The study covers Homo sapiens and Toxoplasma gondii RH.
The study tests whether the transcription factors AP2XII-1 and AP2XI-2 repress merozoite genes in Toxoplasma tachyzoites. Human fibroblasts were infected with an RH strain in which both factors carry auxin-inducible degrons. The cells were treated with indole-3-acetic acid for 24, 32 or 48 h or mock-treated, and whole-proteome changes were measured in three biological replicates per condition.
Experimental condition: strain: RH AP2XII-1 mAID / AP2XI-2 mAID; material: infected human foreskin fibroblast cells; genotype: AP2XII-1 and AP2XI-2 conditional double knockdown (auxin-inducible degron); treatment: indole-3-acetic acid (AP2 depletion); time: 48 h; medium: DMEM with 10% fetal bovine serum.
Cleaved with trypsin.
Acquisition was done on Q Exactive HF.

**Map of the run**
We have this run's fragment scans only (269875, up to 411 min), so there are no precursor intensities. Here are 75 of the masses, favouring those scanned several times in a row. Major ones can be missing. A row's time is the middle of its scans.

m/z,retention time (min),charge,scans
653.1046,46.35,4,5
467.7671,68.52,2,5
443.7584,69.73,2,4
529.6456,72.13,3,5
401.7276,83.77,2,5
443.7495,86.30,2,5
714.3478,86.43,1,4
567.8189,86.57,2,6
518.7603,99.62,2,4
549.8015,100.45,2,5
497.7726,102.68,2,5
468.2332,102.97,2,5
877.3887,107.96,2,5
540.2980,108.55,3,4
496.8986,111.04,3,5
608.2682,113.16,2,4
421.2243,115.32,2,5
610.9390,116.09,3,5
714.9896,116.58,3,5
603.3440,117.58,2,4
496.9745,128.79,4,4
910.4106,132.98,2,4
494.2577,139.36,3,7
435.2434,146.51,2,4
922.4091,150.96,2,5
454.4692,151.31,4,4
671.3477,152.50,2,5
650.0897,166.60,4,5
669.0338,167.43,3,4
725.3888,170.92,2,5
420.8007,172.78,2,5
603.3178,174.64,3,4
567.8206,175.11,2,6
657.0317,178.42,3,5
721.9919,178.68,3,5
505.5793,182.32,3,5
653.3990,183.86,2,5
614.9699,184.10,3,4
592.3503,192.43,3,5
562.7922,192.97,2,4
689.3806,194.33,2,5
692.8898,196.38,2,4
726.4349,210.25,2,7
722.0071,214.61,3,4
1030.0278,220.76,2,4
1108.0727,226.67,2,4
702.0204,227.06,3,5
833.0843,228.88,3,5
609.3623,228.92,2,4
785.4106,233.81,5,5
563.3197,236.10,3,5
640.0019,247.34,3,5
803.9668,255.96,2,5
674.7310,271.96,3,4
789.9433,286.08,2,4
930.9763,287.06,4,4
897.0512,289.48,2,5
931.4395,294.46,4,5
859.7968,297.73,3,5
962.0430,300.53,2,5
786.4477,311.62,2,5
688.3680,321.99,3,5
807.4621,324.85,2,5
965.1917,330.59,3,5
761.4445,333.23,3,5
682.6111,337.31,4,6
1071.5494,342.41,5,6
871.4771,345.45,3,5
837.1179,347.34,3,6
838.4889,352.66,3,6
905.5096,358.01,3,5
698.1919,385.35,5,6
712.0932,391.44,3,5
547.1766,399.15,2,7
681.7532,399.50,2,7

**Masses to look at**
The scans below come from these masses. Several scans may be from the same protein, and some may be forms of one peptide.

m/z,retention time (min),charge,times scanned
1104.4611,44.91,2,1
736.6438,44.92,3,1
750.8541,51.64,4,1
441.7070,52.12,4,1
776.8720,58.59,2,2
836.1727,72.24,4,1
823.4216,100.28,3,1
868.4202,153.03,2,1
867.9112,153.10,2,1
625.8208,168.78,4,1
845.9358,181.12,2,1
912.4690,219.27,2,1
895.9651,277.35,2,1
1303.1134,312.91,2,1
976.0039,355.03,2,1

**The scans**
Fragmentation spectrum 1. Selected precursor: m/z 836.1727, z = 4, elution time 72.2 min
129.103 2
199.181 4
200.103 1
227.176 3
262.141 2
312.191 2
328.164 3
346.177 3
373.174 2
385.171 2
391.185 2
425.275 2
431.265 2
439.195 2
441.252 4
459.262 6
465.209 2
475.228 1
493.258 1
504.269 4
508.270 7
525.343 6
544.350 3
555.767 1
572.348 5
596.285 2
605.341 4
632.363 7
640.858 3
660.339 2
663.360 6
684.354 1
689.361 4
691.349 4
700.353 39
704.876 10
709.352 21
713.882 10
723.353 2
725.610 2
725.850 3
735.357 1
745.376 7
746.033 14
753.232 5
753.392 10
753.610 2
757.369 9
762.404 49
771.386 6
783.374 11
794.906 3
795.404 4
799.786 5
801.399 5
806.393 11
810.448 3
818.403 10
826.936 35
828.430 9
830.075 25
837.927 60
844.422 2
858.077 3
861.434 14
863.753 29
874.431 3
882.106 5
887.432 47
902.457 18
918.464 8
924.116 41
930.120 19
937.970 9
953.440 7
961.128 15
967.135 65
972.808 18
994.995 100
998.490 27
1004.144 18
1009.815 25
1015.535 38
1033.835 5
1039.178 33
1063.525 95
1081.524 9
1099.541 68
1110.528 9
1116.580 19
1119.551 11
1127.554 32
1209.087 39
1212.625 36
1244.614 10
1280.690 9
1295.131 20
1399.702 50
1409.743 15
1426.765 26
Interpreted peaks:
605.341 → y5
745.376 → y13(2+)
794.906 → y14(2+) +V
902.457 → y17(2+) +GSA
937.970 → y18(2+) +A
994.995 → y20(2+) +GG
1063.525 → y21(2+) +H
709.352 → y21(3+)
1127.554 → y22(2+) +Q
1209.087 → y23(2+) +Y
806.393 → y23(3+)
1244.614 → y24(2+) +A
830.075 → y24(3+)
1295.131 → y25(2+) +T
863.753 → y25(3+)
887.432 → y26(3+) +A
930.120 → y27(3+) +Q
972.808 → y28(3+) +Q
1039.178 → y30(3+) +AQ
227.176 → b2 +LL
475.228 → y4-NH3
918.464 → b19-NH3(2+)
199.181 → a2
200.103 → int. AQ
328.164 → int. AQQ
795.404 → y14(2+) M+1
Candidate: LLAQQQATAYQHGGAGSAVSERPSQAELPGYR
Match probability: 90%
Probable second peptide in the scan: FPTLITHNDKLEDK, charge 2, m/z 835.94; its peaks: y2 262.141, b3 346.177, y3 391.185, b4 459.262, y4 504.269, b5 572.348, y5 632.363, b7 810.448, y7 861.434, y8 998.490, y9 1099.541, y10 1212.625, b12 1409.743, y12 1426.765

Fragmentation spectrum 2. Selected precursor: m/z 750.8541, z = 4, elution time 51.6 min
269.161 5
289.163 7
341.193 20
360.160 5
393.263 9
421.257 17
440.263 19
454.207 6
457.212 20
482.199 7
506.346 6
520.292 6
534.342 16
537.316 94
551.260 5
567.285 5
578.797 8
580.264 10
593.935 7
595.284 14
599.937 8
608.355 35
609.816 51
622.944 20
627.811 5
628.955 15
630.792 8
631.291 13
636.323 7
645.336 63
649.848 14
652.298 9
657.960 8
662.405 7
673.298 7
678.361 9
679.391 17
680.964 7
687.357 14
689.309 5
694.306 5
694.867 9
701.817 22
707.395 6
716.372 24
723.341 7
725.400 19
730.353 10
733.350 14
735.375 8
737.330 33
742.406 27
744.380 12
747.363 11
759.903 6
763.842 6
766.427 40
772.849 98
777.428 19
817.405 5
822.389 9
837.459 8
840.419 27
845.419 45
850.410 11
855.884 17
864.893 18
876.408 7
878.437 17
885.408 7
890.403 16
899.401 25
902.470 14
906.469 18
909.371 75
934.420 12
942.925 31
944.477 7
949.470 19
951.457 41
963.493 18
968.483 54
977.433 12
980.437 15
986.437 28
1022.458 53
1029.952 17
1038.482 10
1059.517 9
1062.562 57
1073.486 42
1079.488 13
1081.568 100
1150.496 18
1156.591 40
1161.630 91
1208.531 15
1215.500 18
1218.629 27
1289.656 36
Interpreted peaks:
440.263 → y4
537.316 → y5 +P
269.161 → y5(2+)
608.355 → y6 +A
679.391 → y7 +A
766.427 → y8 +S
837.459 → y9 +A
631.291 → b6
980.437 → b9 +SFD
1079.488 → b10 +V
1208.531 → b11 +E
673.298 → b12(2+) +H
701.817 → b13(2+) +G
737.330 → b14(2+) +A
772.849 → b15(2+) +A
864.893 → b17(2+) +PS
520.292 → y5-NH3
906.469 → y10-H2O
627.811 → y14-H2O(2+)
763.842 → b15-H2O(2+)
855.884 → b17-H2O(2+)
899.401 → b18-H2O(2+)
942.925 → b19-H2O(2+)
986.437 → b20-H2O(2+)
1029.952 → b21-H2O(2+)
Candidate: HGEVHASFDVEHGAAPSSSSSSASAAPPPAR
Match probability: 99%
Probable second peptide in the scan: LVAHLQDEGVVHGK, charge 2, m/z 751.41; its peaks: y3 341.193, b4 421.257, b5 534.342, b6 662.405, y7 725.400, b7 777.428, y8 840.419, b9 963.493, y9 968.483, b10 1062.562, y10 1081.568, b11 1161.630, y11 1218.629, y12 1289.656

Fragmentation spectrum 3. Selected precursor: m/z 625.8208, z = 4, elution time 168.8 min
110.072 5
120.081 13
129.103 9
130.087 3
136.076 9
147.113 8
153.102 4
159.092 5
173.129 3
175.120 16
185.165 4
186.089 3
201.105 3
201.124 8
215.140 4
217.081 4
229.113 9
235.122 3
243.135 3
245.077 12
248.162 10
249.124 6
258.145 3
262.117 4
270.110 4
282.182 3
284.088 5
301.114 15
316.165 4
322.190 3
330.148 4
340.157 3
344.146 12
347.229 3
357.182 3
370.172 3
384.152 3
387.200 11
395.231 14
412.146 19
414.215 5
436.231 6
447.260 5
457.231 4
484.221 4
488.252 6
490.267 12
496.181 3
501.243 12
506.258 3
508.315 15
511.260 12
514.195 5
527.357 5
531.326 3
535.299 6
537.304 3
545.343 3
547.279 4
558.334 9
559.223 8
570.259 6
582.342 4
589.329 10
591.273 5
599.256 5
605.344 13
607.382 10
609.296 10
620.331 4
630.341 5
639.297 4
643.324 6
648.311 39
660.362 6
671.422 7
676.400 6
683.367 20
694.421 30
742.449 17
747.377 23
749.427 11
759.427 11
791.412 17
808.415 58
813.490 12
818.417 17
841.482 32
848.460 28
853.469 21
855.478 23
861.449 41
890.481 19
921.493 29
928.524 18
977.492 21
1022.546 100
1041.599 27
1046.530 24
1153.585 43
Interpreted peaks: nothing assigned
Candidate: no peptide assigned
Part of the spectrum fits: DEVLWGQDANVFNPDR, charge 3, m/z 625.63; its peaks: y1 175.120, b2 245.077, b3 344.146, y3 387.200, b4 457.231, y4 501.243, y5 648.311, y6 747.377

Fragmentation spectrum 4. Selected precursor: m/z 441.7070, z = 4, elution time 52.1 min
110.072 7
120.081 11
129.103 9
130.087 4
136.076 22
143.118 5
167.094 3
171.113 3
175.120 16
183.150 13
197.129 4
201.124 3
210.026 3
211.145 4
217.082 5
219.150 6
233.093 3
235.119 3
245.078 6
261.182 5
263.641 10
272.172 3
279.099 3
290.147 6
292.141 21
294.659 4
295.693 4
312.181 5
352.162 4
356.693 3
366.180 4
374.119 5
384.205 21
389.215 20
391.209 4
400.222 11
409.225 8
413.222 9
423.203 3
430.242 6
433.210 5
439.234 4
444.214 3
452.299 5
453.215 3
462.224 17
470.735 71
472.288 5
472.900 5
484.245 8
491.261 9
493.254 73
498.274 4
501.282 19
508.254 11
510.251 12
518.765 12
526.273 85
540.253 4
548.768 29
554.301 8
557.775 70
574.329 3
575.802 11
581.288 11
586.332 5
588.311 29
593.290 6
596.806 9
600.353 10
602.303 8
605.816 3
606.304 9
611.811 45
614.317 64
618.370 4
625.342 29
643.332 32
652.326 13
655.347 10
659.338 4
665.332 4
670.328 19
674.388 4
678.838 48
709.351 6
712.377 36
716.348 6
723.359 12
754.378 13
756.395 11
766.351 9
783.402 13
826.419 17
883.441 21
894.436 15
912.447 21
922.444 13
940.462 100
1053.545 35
Interpreted peaks:
175.120 → y1 +R
409.225 → y3 +SF
643.332 → y5 +PH
400.222 → y6(2+) +R
493.254 → y8(2+) +GE
557.775 → y9(2+) +E
614.317 → y10(2+) +L
678.838 → y11(2+) +E
279.099 → b2 +YD
391.209 → y3-H2O
484.245 → y8-H2O(2+)
548.768 → y9-H2O(2+)
670.328 → y11-NH3(2+)
374.119 → int. DEE
110.072 → immonium H
120.081 → immonium F
136.076 → immonium Y
Candidate: YDEELEGERPHSFR
Match probability: 99%
Probable second peptide in the scan: VAPLGGNSVHVDR, charge 3, m/z 440.91; its peaks: b2 171.113, y2 290.147, y3 389.215, y4 526.273, y5 625.342, y6 712.377, y7 826.419, y8 883.441, y9 940.462, y10 1053.545

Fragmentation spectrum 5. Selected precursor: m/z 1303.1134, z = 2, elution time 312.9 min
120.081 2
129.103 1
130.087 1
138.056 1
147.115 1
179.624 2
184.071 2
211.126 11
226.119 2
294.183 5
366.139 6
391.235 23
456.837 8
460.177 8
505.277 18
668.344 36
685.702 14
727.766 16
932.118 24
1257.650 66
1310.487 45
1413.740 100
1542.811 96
Interpreted peaks:
147.115 → y1 +K
294.183 → y2 +F
391.235 → y3 +P
505.277 → y4 +N
668.344 → y5 +Y
1257.650 → y10
1413.740 → y12 +GV
1542.811 → y13 +E
129.103 → y1-H2O
130.087 → y1-NH3
120.081 → immonium F
Candidate: GTGSGSAEGDELEGVFLETVYNPFK as its M+2 isotope
Match probability: 90%

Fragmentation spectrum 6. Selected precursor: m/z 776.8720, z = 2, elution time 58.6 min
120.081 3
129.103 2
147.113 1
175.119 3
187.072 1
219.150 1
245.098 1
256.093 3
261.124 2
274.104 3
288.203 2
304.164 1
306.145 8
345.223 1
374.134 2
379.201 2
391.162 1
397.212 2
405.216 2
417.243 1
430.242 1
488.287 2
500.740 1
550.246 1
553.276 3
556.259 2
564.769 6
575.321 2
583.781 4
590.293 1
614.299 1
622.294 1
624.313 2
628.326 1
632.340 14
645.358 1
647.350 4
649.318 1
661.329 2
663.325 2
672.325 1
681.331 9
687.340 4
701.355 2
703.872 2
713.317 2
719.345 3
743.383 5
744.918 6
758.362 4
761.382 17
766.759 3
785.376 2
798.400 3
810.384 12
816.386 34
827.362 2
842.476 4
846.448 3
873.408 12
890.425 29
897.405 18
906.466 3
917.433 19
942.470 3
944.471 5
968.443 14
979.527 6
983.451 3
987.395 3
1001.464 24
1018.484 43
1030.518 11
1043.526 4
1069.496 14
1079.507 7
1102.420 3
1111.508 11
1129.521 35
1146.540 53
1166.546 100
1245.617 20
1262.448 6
Interpreted peaks:
175.119 → y1 +R
553.276 → y5
624.313 → y6 +A
681.331 → y7 +G
810.384 → y8 +E
897.405 → y9 +S
968.443 → y10 +A
1069.496 → y11 +T
1166.546 → y12 +P
583.781 → y12(2+)
187.072 → b2 +GE
274.104 → b3 +S
663.325 → y7-H2O
256.093 → b3-H2O
120.081 → immonium F
Candidate: GESLPTASEGAGSFSR
Match probability: 90%
Probable second peptide in the scan: SAFVQQEEGSALER, charge 2, m/z 775.87; its peaks: y2 304.164, b3 306.145, b4 405.216, y4 488.287, y6 632.340, b6 661.329, y7 761.382, y8 890.425, y9 1018.484, y10 1146.540, y11 1245.617

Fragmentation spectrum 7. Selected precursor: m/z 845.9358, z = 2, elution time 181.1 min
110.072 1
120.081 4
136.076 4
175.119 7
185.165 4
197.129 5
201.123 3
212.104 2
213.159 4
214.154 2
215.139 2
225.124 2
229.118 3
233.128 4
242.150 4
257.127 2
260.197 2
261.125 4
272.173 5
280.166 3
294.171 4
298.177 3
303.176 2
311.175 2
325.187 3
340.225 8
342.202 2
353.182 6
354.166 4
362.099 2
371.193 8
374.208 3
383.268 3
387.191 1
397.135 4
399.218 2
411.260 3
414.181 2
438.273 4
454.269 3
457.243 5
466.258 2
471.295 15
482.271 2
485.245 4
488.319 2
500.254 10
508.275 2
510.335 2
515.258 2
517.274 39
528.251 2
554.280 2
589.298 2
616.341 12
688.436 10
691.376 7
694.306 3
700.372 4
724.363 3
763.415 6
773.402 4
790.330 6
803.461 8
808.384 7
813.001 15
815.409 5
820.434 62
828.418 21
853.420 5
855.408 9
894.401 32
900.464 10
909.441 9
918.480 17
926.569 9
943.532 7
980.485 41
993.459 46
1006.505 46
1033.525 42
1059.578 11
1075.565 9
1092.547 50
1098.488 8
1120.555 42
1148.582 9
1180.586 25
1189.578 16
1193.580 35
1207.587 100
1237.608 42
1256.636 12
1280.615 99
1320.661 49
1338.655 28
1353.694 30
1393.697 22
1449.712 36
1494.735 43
Interpreted peaks:
175.119 → y1 +R
517.274 → y5
616.341 → y6 +V
763.415 → y7 +F
820.434 → y8 +G
1006.505 → y9 +W
1120.555 → y10 +N
1207.587 → y11 +S
1320.661 → y12 +I
1449.712 → y13 +E
242.150 → b2 +QL
371.193 → b3 +E
1189.578 → y11-H2O
225.124 → b2-NH3
353.182 → b3-H2O
354.166 → b3-NH3
554.280 → b5-NH3
853.420 → b7-H2O
214.154 → a2
120.081 → immonium F
Candidate: QLEISNWGFVPASSR
Match probability: 99%

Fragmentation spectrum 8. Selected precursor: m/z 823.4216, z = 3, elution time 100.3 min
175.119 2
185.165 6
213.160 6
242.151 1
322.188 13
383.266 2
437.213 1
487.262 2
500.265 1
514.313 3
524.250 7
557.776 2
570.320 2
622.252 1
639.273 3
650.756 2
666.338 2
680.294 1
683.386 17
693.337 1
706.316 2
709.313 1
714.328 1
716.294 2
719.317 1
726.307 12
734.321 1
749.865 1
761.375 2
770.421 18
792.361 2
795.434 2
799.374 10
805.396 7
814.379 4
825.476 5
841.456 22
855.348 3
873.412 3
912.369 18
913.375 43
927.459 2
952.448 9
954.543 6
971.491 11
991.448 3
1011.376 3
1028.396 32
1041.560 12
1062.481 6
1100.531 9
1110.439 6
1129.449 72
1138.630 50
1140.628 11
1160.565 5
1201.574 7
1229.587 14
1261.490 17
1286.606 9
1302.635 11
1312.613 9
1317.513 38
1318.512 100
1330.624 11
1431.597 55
Interpreted peaks:
175.119 → y1 +R
487.262 → y5
683.386 → y7 +PV
770.421 → y8 +S
841.456 → y9 +A
954.543 → y10 +L
1041.560 → y11 +S
1138.630 → y12 +P
514.313 → b4
971.491 → b9
1100.531 → b10 +E
1229.587 → b11 +E
1330.624 → b12 +T
1312.613 → b12-H2O
805.396 → b15-H2O(2+)
1302.635 → a12
Candidate: FRPLPASSDEETPSLASPVGASPR
Match probability: 99%

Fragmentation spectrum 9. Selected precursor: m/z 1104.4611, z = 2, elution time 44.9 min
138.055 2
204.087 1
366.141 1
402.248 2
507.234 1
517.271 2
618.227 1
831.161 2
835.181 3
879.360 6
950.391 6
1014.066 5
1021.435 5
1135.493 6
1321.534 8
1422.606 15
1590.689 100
Interpreted peaks:
402.248 → y3 +VQR
517.271 → y4 +D
879.360 → y7 +SC(+57.02)D
950.391 → y8 +A
1021.435 → y9 +A
1135.493 → y10 +N
1321.534 → y12 +GE
1422.606 → y13 +T
1590.689 → y15 +PA
618.227 → b6
Candidate: TENDSAPATGENAASC(+57.02)DDVQR
Match probability: 90%

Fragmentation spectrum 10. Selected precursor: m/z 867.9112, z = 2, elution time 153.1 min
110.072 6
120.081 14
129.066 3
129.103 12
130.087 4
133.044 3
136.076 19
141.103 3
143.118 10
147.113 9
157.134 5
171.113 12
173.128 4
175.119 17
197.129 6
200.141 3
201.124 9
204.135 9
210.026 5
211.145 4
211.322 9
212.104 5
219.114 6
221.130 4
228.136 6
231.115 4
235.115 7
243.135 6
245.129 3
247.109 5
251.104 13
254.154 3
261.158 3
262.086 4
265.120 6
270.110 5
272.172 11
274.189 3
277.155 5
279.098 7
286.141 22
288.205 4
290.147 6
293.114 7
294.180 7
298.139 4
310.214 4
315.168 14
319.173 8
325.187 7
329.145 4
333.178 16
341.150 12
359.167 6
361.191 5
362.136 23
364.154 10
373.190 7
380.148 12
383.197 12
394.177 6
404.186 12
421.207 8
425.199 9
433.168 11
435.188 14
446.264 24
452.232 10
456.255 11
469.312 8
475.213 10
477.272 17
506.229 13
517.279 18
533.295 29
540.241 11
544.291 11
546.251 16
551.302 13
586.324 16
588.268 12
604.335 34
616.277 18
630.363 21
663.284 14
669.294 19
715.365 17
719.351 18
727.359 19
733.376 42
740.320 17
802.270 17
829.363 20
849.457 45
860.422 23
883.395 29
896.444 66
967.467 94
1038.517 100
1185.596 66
Interpreted peaks:
147.113 → y1 +K
204.135 → y2 +G
333.178 → y3 +E
446.264 → y4 +I
533.295 → y5 +S
604.335 → y6 +A
733.376 → y7 +E
896.444 → y8 +Y
967.467 → y9 +A
1038.517 → y10 +A
1185.596 → y11 +F
171.113 → b2 +AV
286.141 → b3 +D
129.103 → y1-H2O
130.087 → y1-NH3
315.168 → y3-H2O
586.324 → y6-H2O
715.365 → y7-H2O
143.118 → a2
173.128 → int. SI-CO
201.124 → int. SI
219.114 → int. FA
243.135 → int. IE
247.109 → int. YT-H2O
251.104 → int. DY-CO
265.120 → int. YT
279.098 → int. DY
293.114 → int. YE
362.136 → int. DYT-H2O
364.154 → int. AYE
380.148 → int. DYT
435.188 → int. AAYE
120.081 → immonium F
136.076 → immonium Y
Candidate: AVDYTFAAYEASIEGK
Match probability: 90%

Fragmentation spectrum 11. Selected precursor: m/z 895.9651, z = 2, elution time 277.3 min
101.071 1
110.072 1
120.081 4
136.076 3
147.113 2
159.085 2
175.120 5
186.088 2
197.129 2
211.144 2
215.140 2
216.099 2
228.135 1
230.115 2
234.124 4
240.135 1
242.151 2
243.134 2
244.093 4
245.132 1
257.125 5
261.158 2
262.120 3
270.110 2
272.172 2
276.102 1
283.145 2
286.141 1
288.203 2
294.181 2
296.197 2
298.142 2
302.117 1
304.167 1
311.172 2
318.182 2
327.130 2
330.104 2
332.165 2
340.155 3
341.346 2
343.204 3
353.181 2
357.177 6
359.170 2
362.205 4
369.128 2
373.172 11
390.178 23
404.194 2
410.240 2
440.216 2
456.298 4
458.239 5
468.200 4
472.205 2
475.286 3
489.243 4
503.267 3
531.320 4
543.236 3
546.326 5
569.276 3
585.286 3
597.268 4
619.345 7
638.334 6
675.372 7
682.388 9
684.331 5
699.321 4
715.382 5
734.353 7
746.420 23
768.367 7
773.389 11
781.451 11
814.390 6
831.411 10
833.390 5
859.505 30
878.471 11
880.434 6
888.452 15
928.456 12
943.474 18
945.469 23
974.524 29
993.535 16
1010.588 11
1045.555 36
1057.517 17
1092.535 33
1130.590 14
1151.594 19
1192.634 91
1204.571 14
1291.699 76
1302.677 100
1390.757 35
Interpreted peaks:
147.113 → y1 +K
619.345 → y5
888.452 → y8 +PGD
945.469 → y9 +G
1092.535 → y10 +F
1302.677 → y12 +PL
262.120 → b2 +NF
390.178 → b3 +Q
489.243 → b4 +V
773.389 → y7-H2O
928.456 → y9-NH3
569.276 → b5-NH3
234.124 → a2
270.110 → int. PGD
286.141 → int. GDL
318.182 → int. LFG
327.130 → int. GPGD
359.170 → int. FGPG
101.071 → immonium Q
120.081 → immonium F
Candidate: NFQVPLFGPGDLMEVK
Match probability: 99%

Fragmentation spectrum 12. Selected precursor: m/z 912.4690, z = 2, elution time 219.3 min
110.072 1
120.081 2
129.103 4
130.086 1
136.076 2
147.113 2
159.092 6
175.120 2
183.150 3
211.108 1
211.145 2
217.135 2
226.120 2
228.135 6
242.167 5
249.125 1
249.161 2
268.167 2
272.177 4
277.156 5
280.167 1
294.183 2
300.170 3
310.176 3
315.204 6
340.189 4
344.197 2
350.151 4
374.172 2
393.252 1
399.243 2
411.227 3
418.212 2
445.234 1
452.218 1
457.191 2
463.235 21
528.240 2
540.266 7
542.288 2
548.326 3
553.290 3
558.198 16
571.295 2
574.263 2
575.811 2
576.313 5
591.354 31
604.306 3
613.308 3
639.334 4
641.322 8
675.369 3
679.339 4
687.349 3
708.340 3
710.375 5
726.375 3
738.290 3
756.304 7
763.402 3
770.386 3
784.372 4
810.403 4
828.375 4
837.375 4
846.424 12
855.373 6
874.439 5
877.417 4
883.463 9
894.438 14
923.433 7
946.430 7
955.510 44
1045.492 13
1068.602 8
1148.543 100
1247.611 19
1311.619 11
Interpreted peaks:
147.113 → y1 +K
294.183 → y2 +F
393.252 → y3 +V
591.354 → y5 +PT
763.402 → y7 +GD
923.433 → y8 +C(+57.02)
1148.543 → y10 +PQ
1247.611 → y11 +V
277.156 → b2 +LY
463.235 → b3 +W
576.313 → b4 +I
129.103 → y1-H2O
130.086 → y1-NH3
846.424 → y14-H2O(2+)
1311.619 → b11-H2O
249.161 → a2
548.326 → a4
226.120 → int. PQ
272.177 → int. WI-CO
300.170 → int. WI
350.151 → int. YW
399.243 → int. WIV
558.198 → int. PQC(+57.02)GD
120.081 → immonium F
136.076 → immonium Y
159.092 → immonium W
Candidate: LYWIVPQC(+57.02)GDPTVFK as its M+1 isotope
Match probability: 99%

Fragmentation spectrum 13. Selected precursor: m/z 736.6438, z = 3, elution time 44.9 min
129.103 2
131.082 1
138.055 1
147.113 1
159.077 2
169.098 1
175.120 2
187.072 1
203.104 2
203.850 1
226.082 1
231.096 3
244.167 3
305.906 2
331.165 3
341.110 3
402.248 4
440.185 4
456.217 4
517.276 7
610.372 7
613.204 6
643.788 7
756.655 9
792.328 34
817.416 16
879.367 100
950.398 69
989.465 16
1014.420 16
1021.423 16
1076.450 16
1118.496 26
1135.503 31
Same neutral mass as scan 9, in a different charge state and at about the same time. Recurring here: scan 9's y3, y4, y7, y8 and y9.
Interpreted peaks:
175.120 → y1 +R
402.248 → y3 +VQ
517.276 → y4 +D
792.328 → y6 +C(+57.02)D
879.367 → y7 +S
440.185 → y7(2+)
950.398 → y8 +A
1021.423 → y9 +A
231.096 → b2 +TE
203.104 → a2
131.082 → int. SA-CO
159.077 → int. SA
169.098 → int. AP
187.072 → int. GE
Candidate: TENDSAPATGENAASC(+57.02)DDVQR
Match probability: 90%

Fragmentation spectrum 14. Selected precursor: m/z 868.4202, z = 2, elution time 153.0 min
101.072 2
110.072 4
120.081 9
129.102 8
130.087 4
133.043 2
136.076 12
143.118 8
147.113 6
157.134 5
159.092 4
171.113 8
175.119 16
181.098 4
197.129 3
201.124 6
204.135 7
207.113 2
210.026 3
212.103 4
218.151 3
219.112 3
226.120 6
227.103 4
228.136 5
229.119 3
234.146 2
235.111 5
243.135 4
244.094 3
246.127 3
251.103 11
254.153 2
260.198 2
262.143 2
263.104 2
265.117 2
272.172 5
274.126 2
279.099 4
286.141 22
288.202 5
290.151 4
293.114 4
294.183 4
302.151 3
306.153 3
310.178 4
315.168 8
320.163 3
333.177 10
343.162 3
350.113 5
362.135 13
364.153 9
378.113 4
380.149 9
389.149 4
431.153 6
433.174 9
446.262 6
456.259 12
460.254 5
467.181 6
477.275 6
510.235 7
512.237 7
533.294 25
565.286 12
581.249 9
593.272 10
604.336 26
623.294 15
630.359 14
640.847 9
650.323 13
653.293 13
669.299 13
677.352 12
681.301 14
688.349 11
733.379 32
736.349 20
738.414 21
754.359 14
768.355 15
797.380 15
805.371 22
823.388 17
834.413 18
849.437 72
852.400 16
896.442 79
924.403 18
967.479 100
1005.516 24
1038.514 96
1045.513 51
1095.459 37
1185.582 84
Interpreted peaks:
147.113 → y1 +K
204.135 → y2 +G
333.177 → y3 +E
446.262 → y4 +I
533.294 → y5 +S
604.336 → y6 +A
733.379 → y7 +E
896.442 → y8 +Y
967.479 → y9 +A
1038.514 → y10 +A
1185.582 → y11 +F
171.113 → b2 +AV
286.141 → b3 +D
768.355 → b7
129.102 → y1-H2O
130.087 → y1-NH3
315.168 → y3-H2O
823.388 → y15-H2O(2+)
143.118 → a2
201.124 → int. SI
219.112 → int. FA
243.135 → int. IE
251.103 → int. DY-CO
265.117 → int. YT
279.099 → int. DY
290.151 → int. FAA
293.114 → int. YE
302.151 → int. TFA-H2O
320.163 → int. TFA
362.135 → int. DYT-H2O
364.153 → int. AYE
380.149 → int. DYT
120.081 → immonium F
136.076 → immonium Y
Candidate: AVDYTFAAYEASIEGK as its M+1 isotope
Match probability: 99%

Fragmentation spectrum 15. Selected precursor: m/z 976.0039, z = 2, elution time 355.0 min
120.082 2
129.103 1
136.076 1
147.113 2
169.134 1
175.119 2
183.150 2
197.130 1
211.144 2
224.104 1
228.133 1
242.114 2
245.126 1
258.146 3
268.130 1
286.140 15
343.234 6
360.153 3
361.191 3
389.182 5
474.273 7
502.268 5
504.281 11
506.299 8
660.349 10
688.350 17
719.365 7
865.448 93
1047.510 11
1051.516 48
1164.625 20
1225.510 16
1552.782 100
Interpreted peaks:
147.113 → y1 +K
343.234 → y3 +PV
506.299 → y4 +Y
865.448 → y7 +PFD
1552.782 → y13
286.140 → b3 +DGI
129.103 → y1-H2O
719.365 → y12-H2O(2+)
268.130 → b3-H2O
258.146 → a3
169.134 → int. PV-CO
183.150 → int. IP-CO
197.130 → int. PV
211.144 → int. IP
224.104 → int. PSG-H2O
242.114 → int. PSG
360.153 → int. PFD
389.182 → int. PSGF
502.268 → int. PSGFL
688.350 → int. PSGFLW
120.082 → immonium F
136.076 → immonium Y
Candidate: DGIIPSGFLWPFDYPVK
Match probability: 99%

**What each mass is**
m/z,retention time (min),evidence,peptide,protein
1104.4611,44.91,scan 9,TENDSAPATGENAASC(+57.02)DDVQR,Uncharacterized protein (B6KTZ2)
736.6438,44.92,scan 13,TENDSAPATGENAASC(+57.02)DDVQR,Uncharacterized protein (B6KTZ2)
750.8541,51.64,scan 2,HGEVHASFDVEHGAAPSSSSSSASAAPPPAR,HXXEE motif protein (A0A7J6K8Z7)
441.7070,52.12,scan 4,YDEELEGERPHSFR,SART1
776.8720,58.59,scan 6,GESLPTASEGAGSFSR,Uncharacterized protein (B6KTZ2)
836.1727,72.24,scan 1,LLAQQQATAYQHGGAGSAVSERPSQAELPGYR,Uncharacterized protein (B6KTZ2)
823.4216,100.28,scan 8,FRPLPASSDEETPSLASPVGASPR,HXXEE motif protein (A0A7J6K8Z7)
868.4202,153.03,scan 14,AVDYTFAAYEASIEGK as its M+1 isotope,Uncharacterized protein (B6KTZ2)
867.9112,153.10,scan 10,AVDYTFAAYEASIEGK,Uncharacterized protein (B6KTZ2)
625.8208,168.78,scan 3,no label,-
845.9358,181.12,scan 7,QLEISNWGFVPASSR,Uncharacterized protein (B6KTZ2)
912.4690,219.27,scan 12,LYWIVPQC(+57.02)GDPTVFK as its M+1 isotope,Uncharacterized protein (B6KTZ2)
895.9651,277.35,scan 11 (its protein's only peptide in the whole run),NFQVPLFGPGDLMEVK,"50S ribosomal protein L19, chloroplastic (A0A125YG42) (rests on one peptide)"
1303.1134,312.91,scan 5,GTGSGSAEGDELEGVFLETVYNPFK as its M+2 isotope,Uncharacterized protein (B6KTZ2)
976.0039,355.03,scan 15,DGIIPSGFLWPFDYPVK,Uncharacterized protein (B6KTZ2)

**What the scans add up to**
- Scans 1, 5, 6, 7, 9, 10, 12, 13, 14 and 15: 8 peptides of Uncharacterized protein (BN1205_007050, B6KTZ2, Toxoplasma gondii). These scans cover residues 801-817, 876-900, 956-970, 1038-1052, 1057-1072, 1132-1152, 1219-1250 and 1497-1512 of its 1589 residues.
- Scans 2 and 8: 2 peptides of HXXEE motif protein (TGRH88_032330, A0A7J6K8Z7, Toxoplasma gondii). These scans cover residues 10-40 and 70-93 of its 385 residues.